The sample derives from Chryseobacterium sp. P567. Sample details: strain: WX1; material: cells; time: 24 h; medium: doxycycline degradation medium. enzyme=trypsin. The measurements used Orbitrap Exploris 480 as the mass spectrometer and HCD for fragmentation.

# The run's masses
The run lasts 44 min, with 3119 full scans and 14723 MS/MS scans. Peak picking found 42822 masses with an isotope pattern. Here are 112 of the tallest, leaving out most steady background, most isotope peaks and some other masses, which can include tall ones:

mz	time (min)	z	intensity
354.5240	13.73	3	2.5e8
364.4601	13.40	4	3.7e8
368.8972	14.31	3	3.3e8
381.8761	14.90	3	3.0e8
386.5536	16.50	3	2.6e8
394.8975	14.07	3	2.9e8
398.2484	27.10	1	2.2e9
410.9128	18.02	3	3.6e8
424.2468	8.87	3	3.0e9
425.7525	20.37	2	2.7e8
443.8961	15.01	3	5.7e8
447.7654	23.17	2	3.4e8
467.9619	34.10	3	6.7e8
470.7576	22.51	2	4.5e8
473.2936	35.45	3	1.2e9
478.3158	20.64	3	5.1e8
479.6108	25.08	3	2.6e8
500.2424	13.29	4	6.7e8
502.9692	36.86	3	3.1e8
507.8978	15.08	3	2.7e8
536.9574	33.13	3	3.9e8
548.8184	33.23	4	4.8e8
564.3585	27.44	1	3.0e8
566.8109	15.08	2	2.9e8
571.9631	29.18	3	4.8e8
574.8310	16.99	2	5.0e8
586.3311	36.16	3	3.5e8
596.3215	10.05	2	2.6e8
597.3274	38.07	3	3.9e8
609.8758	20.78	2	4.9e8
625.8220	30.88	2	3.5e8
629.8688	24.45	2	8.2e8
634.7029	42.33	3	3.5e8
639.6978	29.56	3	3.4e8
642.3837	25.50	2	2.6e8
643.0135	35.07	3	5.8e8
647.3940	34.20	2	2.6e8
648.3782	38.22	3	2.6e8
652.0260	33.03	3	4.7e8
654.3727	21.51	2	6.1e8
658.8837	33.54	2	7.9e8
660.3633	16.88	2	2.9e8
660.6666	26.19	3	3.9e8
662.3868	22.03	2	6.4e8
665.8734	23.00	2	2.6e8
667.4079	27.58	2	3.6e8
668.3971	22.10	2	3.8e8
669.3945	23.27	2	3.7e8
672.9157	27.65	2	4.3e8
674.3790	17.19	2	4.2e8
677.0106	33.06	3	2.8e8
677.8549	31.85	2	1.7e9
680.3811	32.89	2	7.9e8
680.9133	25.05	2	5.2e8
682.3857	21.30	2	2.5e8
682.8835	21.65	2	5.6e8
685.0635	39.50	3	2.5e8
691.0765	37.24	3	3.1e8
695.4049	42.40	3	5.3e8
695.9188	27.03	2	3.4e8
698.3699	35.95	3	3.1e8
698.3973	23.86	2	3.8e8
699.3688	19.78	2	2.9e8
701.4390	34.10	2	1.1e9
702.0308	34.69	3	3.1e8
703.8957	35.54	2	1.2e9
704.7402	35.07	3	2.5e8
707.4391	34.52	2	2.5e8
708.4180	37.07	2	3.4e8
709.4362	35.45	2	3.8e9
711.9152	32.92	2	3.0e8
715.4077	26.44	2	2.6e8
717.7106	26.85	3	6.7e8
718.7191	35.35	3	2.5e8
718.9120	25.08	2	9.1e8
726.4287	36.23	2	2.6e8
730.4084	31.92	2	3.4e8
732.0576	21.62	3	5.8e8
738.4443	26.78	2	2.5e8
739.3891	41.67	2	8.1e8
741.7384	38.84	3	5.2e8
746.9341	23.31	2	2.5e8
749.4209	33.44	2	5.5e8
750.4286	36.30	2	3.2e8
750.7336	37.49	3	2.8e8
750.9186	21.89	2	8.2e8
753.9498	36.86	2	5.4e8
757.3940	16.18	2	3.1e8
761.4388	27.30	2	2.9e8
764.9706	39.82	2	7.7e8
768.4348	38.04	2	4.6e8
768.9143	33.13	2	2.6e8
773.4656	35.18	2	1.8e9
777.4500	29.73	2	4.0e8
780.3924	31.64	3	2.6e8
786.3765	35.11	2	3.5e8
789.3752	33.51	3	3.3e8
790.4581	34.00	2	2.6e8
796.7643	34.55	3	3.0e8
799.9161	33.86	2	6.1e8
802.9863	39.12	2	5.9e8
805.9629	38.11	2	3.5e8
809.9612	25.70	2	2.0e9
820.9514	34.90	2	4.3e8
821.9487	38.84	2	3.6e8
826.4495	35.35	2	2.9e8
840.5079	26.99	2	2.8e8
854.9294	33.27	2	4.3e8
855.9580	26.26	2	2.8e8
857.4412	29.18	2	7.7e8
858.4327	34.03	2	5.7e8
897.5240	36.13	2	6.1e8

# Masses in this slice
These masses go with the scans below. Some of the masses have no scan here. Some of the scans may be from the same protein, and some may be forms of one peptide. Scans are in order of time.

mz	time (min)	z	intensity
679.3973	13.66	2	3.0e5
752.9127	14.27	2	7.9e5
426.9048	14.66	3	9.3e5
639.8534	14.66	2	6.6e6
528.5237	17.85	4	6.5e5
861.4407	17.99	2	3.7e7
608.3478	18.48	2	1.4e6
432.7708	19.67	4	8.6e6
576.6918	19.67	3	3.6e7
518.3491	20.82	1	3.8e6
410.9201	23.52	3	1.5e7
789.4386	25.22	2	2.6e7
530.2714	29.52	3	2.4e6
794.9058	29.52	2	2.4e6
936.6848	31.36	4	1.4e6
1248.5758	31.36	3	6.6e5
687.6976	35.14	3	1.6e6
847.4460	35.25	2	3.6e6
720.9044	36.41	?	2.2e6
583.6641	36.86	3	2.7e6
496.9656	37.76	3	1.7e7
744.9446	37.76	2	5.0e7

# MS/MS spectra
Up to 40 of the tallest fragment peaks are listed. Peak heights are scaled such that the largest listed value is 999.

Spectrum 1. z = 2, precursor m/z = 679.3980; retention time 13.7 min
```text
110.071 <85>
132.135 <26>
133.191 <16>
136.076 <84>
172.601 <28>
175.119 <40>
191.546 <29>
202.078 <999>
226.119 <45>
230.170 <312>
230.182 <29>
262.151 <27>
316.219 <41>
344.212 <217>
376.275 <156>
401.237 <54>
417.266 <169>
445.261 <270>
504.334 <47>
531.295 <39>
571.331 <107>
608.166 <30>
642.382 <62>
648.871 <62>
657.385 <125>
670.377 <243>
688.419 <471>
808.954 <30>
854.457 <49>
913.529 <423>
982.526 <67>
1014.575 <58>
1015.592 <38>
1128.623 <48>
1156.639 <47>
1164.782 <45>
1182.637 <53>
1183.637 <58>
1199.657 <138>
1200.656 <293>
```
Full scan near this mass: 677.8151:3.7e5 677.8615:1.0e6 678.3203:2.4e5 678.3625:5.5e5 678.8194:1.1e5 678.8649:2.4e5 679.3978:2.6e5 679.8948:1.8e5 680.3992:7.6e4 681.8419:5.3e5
What each peak is: {"376.275": "y1", "504.334": "y2", "688.419": "y4", "913.529": "y6", "1014.575": "y7", "344.212": "b1", "445.261": "b2", "670.377": "b4", "854.457": "b6", "316.219": "a1", "417.266": "a2", "226.119": "internal PQ", "230.170": "whole tag"}
Leading candidate: (tmt)-NTPQPSQK(tmt) (leaning, 65%)
Source protein: DoxX family protein (EU348_08125, A0A411DLD2, Chryseobacterium indologenes), if the peptide is right

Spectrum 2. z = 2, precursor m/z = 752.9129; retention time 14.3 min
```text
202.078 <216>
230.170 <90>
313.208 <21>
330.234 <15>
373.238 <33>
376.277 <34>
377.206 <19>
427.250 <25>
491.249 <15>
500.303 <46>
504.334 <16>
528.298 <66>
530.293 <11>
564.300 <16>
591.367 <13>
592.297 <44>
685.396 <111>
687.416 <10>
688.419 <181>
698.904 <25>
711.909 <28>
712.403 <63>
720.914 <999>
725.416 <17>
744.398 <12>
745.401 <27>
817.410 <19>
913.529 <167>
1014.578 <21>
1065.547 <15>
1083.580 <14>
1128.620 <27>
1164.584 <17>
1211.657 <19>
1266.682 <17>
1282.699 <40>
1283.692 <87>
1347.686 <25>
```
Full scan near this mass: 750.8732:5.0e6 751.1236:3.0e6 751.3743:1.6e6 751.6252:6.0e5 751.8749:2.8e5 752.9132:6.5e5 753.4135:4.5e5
What each peak is: {"376.277": "y1", "504.334": "y2", "591.367": "y3", "688.419": "y4", "913.529": "y6", "1014.578": "y7", "1128.620": "y8", "377.206": "b1", "491.249": "b2", "592.297": "b3", "817.410": "b5", "427.250": "b2-CH4SO", "528.298": "b3-CH4SO", "1065.547": "b8-CH4SO", "564.300": "a3", "720.914": "p-CH4SO(2+)", "744.398": "p-NH3(2+)", "230.170": "whole tag"}
Leading candidate: (tmt)-M(ox)NTPQPSQK(tmt) (confident, 99%)
Source protein: DoxX family protein (EU348_08125, A0A411DLD2, Chryseobacterium indologenes)

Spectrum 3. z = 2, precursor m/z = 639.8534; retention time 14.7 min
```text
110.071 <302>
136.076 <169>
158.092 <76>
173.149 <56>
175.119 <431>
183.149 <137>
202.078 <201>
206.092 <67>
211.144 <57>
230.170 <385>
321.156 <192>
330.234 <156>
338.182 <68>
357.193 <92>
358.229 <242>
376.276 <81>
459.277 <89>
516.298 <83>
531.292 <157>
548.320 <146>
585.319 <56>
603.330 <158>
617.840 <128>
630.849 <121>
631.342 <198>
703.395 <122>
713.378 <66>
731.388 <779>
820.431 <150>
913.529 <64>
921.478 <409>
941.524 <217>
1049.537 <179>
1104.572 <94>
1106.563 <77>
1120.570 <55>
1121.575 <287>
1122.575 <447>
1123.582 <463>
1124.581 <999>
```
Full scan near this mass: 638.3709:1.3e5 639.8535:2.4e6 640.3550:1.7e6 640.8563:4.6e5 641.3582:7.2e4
What each peak is: {"175.119": "y1", "338.182": "y2", "548.320": "y4", "820.431": "y7", "921.478": "y8", "358.229": "b1", "459.277": "b2", "516.298": "b3", "603.330": "b4", "731.388": "b5", "941.524": "b7", "158.092": "y1-NH3", "321.156": "y2-NH3", "531.292": "y4-NH3", "585.319": "b4-H2O", "713.378": "b5-H2O", "330.234": "a1", "703.395": "a5", "913.529": "a7", "630.849": "p-H2O(2+)", "631.342": "p-NH3(2+)", "183.149": "internal PI-CO", "211.144": "internal PI", "136.076": "imm Y", "230.170": "whole tag"}
Leading candidate: (tmt)-QTGSQPIYR (confident, 99%)
Source protein: S9 family peptidase (EU348_14890, A0A411DPV5, Chryseobacterium indologenes)

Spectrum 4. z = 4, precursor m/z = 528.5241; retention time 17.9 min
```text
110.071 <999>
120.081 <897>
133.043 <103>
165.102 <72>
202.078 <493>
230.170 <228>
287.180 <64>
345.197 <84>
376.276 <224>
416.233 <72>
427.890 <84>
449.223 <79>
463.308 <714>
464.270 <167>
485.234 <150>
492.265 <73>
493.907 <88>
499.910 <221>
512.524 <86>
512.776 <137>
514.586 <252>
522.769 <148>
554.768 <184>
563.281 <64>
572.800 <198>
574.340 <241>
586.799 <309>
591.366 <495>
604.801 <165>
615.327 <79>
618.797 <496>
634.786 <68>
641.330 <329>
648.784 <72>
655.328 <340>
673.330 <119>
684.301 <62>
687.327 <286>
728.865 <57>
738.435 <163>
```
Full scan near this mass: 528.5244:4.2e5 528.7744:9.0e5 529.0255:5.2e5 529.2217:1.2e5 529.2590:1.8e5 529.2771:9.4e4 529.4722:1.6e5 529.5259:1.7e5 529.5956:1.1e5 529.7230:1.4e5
What each peak is: {"376.276": "y1", "463.308": "y2", "591.366": "y3", "738.435": "y4", "615.327": "y8(2+)", "345.197": "b1", "492.265": "b2", "554.768": "b7(2+)", "618.797": "b8(2+)", "687.327": "b9(2+)", "574.340": "y3-NH3", "287.180": "y3-H2O(2+)", "464.270": "a2", "512.524": "p-CH4SO(4+)", "110.071": "imm H", "120.081": "imm F", "230.170": "whole tag", "512.776": "p-CH4SO(4+) M+1"}
Leading candidate: (tmt)-DFM(ox)SRPEQHFQSK(tmt) (confident, 99%)
Source protein: YokE-like PH domain-containing protein (EU348_15935, A0A411DQD7, Chryseobacterium indologenes)

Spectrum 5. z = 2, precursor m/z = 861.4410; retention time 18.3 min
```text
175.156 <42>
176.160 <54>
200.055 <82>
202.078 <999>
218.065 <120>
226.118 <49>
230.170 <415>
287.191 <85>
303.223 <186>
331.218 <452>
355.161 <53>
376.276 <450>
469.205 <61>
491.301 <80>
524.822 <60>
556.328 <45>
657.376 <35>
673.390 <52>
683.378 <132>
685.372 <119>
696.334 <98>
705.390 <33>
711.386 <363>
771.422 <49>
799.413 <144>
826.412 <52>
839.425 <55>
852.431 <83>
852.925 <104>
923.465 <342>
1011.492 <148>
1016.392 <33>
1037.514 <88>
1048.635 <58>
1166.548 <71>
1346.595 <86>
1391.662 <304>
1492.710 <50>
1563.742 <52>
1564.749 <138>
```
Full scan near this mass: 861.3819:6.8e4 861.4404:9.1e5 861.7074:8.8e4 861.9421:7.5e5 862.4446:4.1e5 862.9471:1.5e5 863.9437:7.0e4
What each peak is: {"376.276": "y1", "491.301": "y2", "711.386": "y4", "826.412": "y5", "923.465": "y6", "1037.514": "y7", "1166.548": "y8", "1391.662": "y10", "696.334": "y10(2+)", "331.218": "b1", "556.328": "b3", "685.372": "b4", "799.413": "b5", "1011.492": "b7", "1346.595": "b10", "303.223": "a1", "657.376": "a4", "771.422": "a5", "852.431": "p-H2O(2+)", "852.925": "p-NH3(2+)", "226.118": "internal PQ", "355.161": "internal PQE", "469.205": "internal PQEN", "230.170": "whole tag"}
Leading candidate: (tmt)-TPQENPDGYDK(tmt) (confident, 99%)
Source protein: S9 family peptidase (EU348_14890, A0A411DPV5, Chryseobacterium indologenes)

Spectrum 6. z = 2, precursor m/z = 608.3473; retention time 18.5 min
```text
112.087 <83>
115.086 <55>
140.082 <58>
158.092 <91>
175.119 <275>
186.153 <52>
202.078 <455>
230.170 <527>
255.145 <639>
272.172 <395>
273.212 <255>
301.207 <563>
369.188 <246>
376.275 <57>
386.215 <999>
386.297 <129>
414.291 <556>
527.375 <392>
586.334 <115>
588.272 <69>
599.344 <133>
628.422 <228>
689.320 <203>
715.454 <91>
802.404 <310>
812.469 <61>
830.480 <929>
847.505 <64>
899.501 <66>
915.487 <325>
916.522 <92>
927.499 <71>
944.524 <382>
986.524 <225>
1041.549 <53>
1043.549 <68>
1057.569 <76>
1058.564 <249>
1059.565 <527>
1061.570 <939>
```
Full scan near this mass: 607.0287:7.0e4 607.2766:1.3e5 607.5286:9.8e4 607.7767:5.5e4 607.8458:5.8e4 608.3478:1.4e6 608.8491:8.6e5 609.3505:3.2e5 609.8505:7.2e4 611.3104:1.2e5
What each peak is: {"175.119": "y1", "272.172": "y2", "386.215": "y3", "588.272": "y5", "689.320": "y6", "802.404": "y7", "915.487": "y8", "301.207": "b1", "414.291": "b2", "527.375": "b3", "628.422": "b4", "715.454": "b5", "830.480": "b6", "944.524": "b7", "158.092": "y1-NH3", "255.145": "y2-NH3", "369.188": "y3-NH3", "812.469": "b6-H2O", "927.499": "b7-NH3", "273.212": "a1", "386.297": "a2", "599.344": "p-H2O(2+)", "112.087": "imm R-NH3", "230.170": "whole tag"}
Leading candidate: (tmt)-AIITSDNPR (confident, 99%)
Source protein: UDP-N-acetylmuramoyl-L-alanyl-D-glutamate--2,6-diaminopimelate ligase (murE, A0A411DSB2, Chryseobacterium indologenes)

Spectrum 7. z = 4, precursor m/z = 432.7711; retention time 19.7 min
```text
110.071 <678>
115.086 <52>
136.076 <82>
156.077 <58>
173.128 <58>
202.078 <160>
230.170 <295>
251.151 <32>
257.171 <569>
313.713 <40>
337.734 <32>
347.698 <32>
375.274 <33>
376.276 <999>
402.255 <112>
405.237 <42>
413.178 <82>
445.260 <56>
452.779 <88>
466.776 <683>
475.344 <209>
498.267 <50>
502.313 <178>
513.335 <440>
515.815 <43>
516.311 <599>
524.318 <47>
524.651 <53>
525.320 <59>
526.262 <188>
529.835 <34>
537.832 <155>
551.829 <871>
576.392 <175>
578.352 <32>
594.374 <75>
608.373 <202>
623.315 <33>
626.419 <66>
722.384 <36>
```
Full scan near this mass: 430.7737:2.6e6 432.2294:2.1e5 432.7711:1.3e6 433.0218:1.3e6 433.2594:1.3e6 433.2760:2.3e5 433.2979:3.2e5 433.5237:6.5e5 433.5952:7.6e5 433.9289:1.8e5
What each peak is: {"376.276": "y1", "513.335": "y2", "257.171": "y2(2+)", "626.419": "y3", "313.713": "y3(2+)", "337.734": "b2(2+)", "402.255": "b3(2+)", "466.776": "b4(2+)", "516.311": "b5(2+)", "551.829": "b6(2+)", "608.373": "b7(2+)", "251.151": "internal LH", "110.071": "imm H", "230.170": "whole tag"}
Leading candidate: (tmt)-SK(tmt)EEVALHK(tmt) (confident, 99%)
Source protein: Pyruvate dehydrogenase E1 component subunit alpha (pdhA, A0A411DTJ5, Chryseobacterium indologenes)

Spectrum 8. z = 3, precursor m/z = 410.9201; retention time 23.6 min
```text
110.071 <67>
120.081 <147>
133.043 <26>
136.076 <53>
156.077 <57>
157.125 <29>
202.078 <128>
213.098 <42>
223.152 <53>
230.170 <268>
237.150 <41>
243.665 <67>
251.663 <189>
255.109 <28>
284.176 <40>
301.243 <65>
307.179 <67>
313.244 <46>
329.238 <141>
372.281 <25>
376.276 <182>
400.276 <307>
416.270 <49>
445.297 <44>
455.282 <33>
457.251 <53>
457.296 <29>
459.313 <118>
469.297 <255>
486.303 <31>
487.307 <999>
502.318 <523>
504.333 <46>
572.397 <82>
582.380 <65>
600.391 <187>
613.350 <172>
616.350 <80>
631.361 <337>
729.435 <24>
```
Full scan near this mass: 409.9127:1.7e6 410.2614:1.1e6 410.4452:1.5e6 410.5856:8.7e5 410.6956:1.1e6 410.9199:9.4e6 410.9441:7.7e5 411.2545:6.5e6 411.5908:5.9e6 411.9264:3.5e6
What each peak is: {"376.276": "y1", "445.297": "y2", "223.152": "y2(2+)", "502.318": "y3", "251.663": "y3(2+)", "631.361": "y4", "329.238": "b1", "400.276": "b2", "487.307": "b3", "600.391": "b4", "729.435": "b5", "613.350": "y4-H2O", "307.179": "y4-H2O(2+)", "469.297": "b3-H2O", "582.380": "b4-H2O", "301.243": "a1", "372.281": "a2", "459.313": "a3", "572.397": "a4", "230.170": "whole tag"}
Leading candidate: (tmt)-VASLEGS(-h2o)K(tmt) (fairly confident, 90%)
Source protein: Phosphoribosylamine--glycine ligase (purD, A0A411DLZ5, Chryseobacterium indologenes)

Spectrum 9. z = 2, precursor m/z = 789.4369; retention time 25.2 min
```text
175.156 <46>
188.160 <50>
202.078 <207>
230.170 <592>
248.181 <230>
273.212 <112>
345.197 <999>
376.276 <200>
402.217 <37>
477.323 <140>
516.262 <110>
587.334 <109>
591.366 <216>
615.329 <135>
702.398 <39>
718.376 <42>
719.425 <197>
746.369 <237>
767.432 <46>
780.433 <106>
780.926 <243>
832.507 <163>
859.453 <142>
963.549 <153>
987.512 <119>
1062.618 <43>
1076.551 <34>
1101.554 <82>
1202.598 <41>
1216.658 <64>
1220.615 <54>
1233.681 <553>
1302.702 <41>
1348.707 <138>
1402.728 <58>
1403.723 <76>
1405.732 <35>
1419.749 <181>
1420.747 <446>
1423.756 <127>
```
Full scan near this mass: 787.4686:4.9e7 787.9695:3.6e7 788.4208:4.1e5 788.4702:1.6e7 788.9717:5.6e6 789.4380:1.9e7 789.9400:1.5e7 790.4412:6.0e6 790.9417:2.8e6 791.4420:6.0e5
What each peak is: {"376.276": "y1", "477.323": "y2", "591.366": "y3", "719.425": "y4", "832.507": "y5", "963.549": "y6", "1062.618": "y7", "1233.681": "y9", "345.197": "b1", "402.217": "b2", "516.262": "b3", "615.329": "b4", "746.369": "b5", "859.453": "b6", "987.512": "b7", "1101.554": "b8", "1202.598": "b9", "702.398": "y4-NH3", "1216.658": "y9-NH3", "587.334": "a4", "718.376": "a5", "780.433": "p-H2O(2+)", "780.926": "p-NH3(2+)", "230.170": "whole tag"}
Leading candidate: (tmt)-N(deam)GNVMLQNTK(tmt) (confident, 99%)
Source protein: UDP-N-acetylmuramoyl-L-alanyl-D-glutamate--2,6-diaminopimelate ligase (murE, A0A411DSB2, Chryseobacterium indologenes)

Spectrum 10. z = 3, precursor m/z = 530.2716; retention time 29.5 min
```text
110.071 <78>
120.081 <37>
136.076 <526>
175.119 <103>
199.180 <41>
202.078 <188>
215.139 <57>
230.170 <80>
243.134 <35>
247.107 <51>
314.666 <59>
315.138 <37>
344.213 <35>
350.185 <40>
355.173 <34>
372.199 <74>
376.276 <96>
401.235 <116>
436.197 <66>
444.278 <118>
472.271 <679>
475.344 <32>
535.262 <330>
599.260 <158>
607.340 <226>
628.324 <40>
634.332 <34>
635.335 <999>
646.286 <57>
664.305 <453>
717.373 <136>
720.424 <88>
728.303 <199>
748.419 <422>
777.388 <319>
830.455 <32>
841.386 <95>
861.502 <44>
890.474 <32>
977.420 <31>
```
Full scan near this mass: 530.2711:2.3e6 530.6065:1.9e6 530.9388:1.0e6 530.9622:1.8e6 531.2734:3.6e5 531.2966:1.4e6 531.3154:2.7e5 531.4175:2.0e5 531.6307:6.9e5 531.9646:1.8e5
What each peak is: {"175.119": "y1", "436.197": "y3", "599.260": "y4", "728.303": "y5", "841.386": "y6", "344.213": "b1", "401.235": "b2", "472.271": "b3", "635.335": "b4", "748.419": "b5", "861.502": "b6", "372.199": "y3-CH4SO", "535.262": "y4-CH4SO", "664.305": "y5-CH4SO", "777.388": "y6-CH4SO", "890.474": "y7-CH4SO", "444.278": "a3", "607.340": "a4", "720.424": "a5", "215.139": "internal LE-CO", "243.134": "internal LE", "136.076": "imm Y", "230.170": "whole tag"}
Leading candidate: (tmt)-NGAYLLEYNM(ox)R (confident, 99%)
Source protein: Phosphoribosylamine--glycine ligase (purD, A0A411DLZ5, Chryseobacterium indologenes)

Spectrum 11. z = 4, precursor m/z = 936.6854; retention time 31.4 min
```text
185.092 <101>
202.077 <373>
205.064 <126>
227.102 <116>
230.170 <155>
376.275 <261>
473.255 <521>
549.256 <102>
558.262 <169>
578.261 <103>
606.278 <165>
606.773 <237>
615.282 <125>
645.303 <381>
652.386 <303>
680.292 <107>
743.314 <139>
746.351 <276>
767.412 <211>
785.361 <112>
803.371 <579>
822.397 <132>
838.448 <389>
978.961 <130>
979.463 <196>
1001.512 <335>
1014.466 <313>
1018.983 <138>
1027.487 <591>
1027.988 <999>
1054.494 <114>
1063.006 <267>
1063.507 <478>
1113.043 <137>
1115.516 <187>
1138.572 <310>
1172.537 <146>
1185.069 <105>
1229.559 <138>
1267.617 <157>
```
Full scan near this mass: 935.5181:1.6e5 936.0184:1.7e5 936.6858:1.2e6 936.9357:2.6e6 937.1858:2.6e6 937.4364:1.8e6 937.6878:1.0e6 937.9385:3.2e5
What each peak is: {"376.275": "y1", "652.386": "y3", "767.412": "y4", "838.448": "y5", "1001.512": "y6", "1138.572": "y7", "1267.617": "y8", "822.397": "y11(2+)", "978.961": "y14(2+)", "1027.487": "y15(2+)", "1063.006": "y16(2+)", "473.255": "b3", "645.303": "b5", "746.351": "b6", "803.371": "b7", "1014.466": "b9", "1115.516": "b10", "1172.537": "b11", "1229.559": "b12", "1018.983": "y15-NH3(2+)", "1054.494": "y16-NH3(2+)", "785.361": "b7-H2O", "185.092": "internal PS", "205.064": "internal GM(ox)", "227.102": "internal PE", "230.170": "whole tag", "979.463": "y14(2+) M+1", "1027.988": "y15(2+) M+1", "1063.507": "y16(2+) M+1"}
Leading candidate: (tmt)-AGN(deam)GDTGPNTGGM(ox)GSVAPSPEFTQEHYADFEK(tmt) (fairly confident, 95%)
Source protein: Phosphoribosylamine--glycine ligase (purD, A0A411DLZ5, Chryseobacterium indologenes)

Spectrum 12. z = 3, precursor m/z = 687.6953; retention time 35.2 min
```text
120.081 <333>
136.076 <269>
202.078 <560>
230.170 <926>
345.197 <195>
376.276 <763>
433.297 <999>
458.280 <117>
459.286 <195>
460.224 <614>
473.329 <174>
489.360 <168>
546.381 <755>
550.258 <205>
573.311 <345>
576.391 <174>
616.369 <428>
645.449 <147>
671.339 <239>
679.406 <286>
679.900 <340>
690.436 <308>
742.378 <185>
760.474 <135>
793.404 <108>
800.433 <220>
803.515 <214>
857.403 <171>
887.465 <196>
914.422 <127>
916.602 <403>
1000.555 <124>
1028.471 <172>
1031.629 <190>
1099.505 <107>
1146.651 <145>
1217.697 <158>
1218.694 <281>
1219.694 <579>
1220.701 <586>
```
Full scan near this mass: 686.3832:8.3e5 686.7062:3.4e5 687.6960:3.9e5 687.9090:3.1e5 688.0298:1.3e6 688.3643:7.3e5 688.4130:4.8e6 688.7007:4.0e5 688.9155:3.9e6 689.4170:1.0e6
What each peak is: {"376.276": "y1", "433.297": "y2", "546.381": "y3", "645.449": "y4", "760.474": "y5", "671.339": "b3", "742.378": "b4", "857.403": "b5", "914.422": "b6", "1028.471": "b7", "1099.505": "b8", "793.404": "b5-CH4SO", "120.081": "imm F", "230.170": "whole tag"}
Leading candidate: (tmt)-M(ox)FFAN(deam)GNATTDVIGK(tmt) (confident, 99%)
Source protein: Phosphoribosylamine--glycine ligase (purD, A0A411DLZ5, Chryseobacterium indologenes)

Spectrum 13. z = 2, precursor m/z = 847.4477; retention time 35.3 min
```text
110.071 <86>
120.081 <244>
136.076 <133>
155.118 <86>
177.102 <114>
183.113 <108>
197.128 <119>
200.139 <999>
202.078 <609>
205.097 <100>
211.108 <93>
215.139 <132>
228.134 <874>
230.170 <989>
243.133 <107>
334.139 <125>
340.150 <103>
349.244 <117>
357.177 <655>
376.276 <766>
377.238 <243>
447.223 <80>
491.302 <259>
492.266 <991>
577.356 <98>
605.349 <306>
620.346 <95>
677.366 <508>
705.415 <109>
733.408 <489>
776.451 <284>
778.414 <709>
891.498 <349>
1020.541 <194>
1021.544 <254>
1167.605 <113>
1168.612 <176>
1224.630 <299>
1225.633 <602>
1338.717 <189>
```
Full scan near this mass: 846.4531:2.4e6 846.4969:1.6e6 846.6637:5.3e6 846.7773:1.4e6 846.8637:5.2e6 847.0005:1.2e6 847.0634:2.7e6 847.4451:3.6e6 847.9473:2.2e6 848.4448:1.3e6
What each peak is: {"376.276": "y1", "491.302": "y2", "620.346": "y3", "677.366": "y4", "778.414": "y5", "891.498": "y6", "1020.541": "y7", "1167.605": "y8", "1224.630": "y9", "228.134": "b2", "357.177": "b3", "211.108": "b2-NH3", "340.150": "b3-NH3", "200.139": "a2", "177.102": "internal GF-CO", "197.128": "internal IT-H2O", "205.097": "internal GF", "215.139": "internal IT", "243.133": "internal IE", "334.139": "internal GFE", "447.223": "internal EIGF", "120.081": "imm F", "230.170": "whole tag"}
Leading candidate: NIEIGFEITGEDK(tmt) (confident, 99%)
Source protein: Phosphoribosylamine--glycine ligase (purD, A0A411DLZ5, Chryseobacterium indologenes)

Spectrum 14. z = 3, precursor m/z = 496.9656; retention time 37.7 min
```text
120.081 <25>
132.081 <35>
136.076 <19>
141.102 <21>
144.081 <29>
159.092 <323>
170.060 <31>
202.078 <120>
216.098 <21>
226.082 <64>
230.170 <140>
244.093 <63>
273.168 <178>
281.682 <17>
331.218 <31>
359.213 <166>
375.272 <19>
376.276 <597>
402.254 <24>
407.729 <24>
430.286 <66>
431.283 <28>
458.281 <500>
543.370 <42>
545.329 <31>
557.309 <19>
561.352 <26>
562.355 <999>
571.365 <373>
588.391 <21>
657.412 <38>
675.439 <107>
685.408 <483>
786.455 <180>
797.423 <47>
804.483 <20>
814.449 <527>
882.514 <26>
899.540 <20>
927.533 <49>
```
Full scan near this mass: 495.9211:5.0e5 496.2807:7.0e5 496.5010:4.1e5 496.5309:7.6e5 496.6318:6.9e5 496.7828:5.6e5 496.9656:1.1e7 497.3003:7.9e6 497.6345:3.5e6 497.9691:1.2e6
What each peak is: {"376.276": "y1", "562.355": "y2", "281.682": "y2(2+)", "675.439": "y3", "804.483": "y4", "359.213": "b1", "458.281": "b2", "571.365": "b3", "685.408": "b4", "814.449": "b5", "927.533": "b6", "545.329": "y2-NH3", "273.168": "y2-NH3(2+)", "797.423": "b5-NH3", "331.218": "a1", "430.286": "a2", "543.370": "a3", "657.412": "a4", "786.455": "a5", "899.540": "a6", "216.098": "internal NE-CO", "226.082": "internal NE-H2O", "244.093": "internal NE", "159.092": "imm W", "230.170": "whole tag"}
Leading candidate: (tmt)-EVINELWK(tmt) (confident, 99%)
Source protein: UDP-N-acetylmuramoyl-L-alanyl-D-glutamate--2,6-diaminopimelate ligase (murE, A0A411DSB2, Chryseobacterium indologenes)

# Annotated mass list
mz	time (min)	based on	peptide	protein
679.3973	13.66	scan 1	(tmt)-NTPQPSQK(tmt) (uncertain)	DoxX family protein (A0A411DLD2), if the peptide is right
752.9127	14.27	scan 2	(tmt)-M(ox)NTPQPSQK(tmt)	DoxX family protein (A0A411DLD2)
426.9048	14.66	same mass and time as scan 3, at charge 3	(tmt)-QTGSQPIYR	S9 family peptidase (A0A411DPV5)
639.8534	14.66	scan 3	(tmt)-QTGSQPIYR	S9 family peptidase (A0A411DPV5)
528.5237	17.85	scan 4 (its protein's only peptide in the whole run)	(tmt)-DFM(ox)SRPEQHFQSK(tmt)	YokE-like PH domain-containing protein (A0A411DQD7) (rests on one peptide)
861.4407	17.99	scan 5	(tmt)-TPQENPDGYDK(tmt)	S9 family peptidase (A0A411DPV5)
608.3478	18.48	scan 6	(tmt)-AIITSDNPR	murE
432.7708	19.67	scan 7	(tmt)-SK(tmt)EEVALHK(tmt)	pdhA
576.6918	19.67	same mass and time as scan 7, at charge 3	(tmt)-SK(tmt)EEVALHK(tmt)	pdhA
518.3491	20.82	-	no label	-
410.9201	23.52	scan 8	(tmt)-VASLEGS(-h2o)K(tmt)	purD
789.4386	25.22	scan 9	(tmt)-N(deam)GNVMLQNTK(tmt)	murE
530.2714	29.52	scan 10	(tmt)-NGAYLLEYNM(ox)R	purD
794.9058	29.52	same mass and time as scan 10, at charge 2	(tmt)-NGAYLLEYNM(ox)R	purD
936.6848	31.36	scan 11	(tmt)-AGN(deam)GDTGPNTGGM(ox)GSVAPSPEFTQEHYADFEK(tmt)	purD
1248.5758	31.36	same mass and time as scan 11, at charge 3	(tmt)-AGN(deam)GDTGPNTGGM(ox)GSVAPSPEFTQEHYADFEK(tmt)	purD
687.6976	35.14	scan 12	(tmt)-M(ox)FFAN(deam)GNATTDVIGK(tmt)	purD
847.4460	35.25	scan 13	NIEIGFEITGEDK(tmt)	purD
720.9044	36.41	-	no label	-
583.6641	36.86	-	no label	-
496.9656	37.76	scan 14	(tmt)-EVINELWK(tmt)	murE
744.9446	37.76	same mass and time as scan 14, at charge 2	(tmt)-EVINELWK(tmt)	murE

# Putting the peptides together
- Scans 3 and 5: 2 peptides of S9 family peptidase (EU348_14890, A0A411DPV5, Chryseobacterium indologenes). These scans cover residues 91-99 and 622-632 of its 709 residues.
- Scans 6, 9 and 14: 3 peptides of UDP-N-acetylmuramoyl-L-alanyl-D-glutamate--2,6-diaminopimelate ligase (murE, A0A411DSB2, Chryseobacterium indologenes). These scans cover residues 241-250, 397-405 and 475-482 of its 486 residues.
- Scans 8, 10, 11, 12 and 13: 5 peptides of Phosphoribosylamine--glycine ligase (purD, A0A411DLZ5, Chryseobacterium indologenes). These scans cover residues 28-42, 94-101, 214-245, 275-285 and 337-349 of its 412 residues.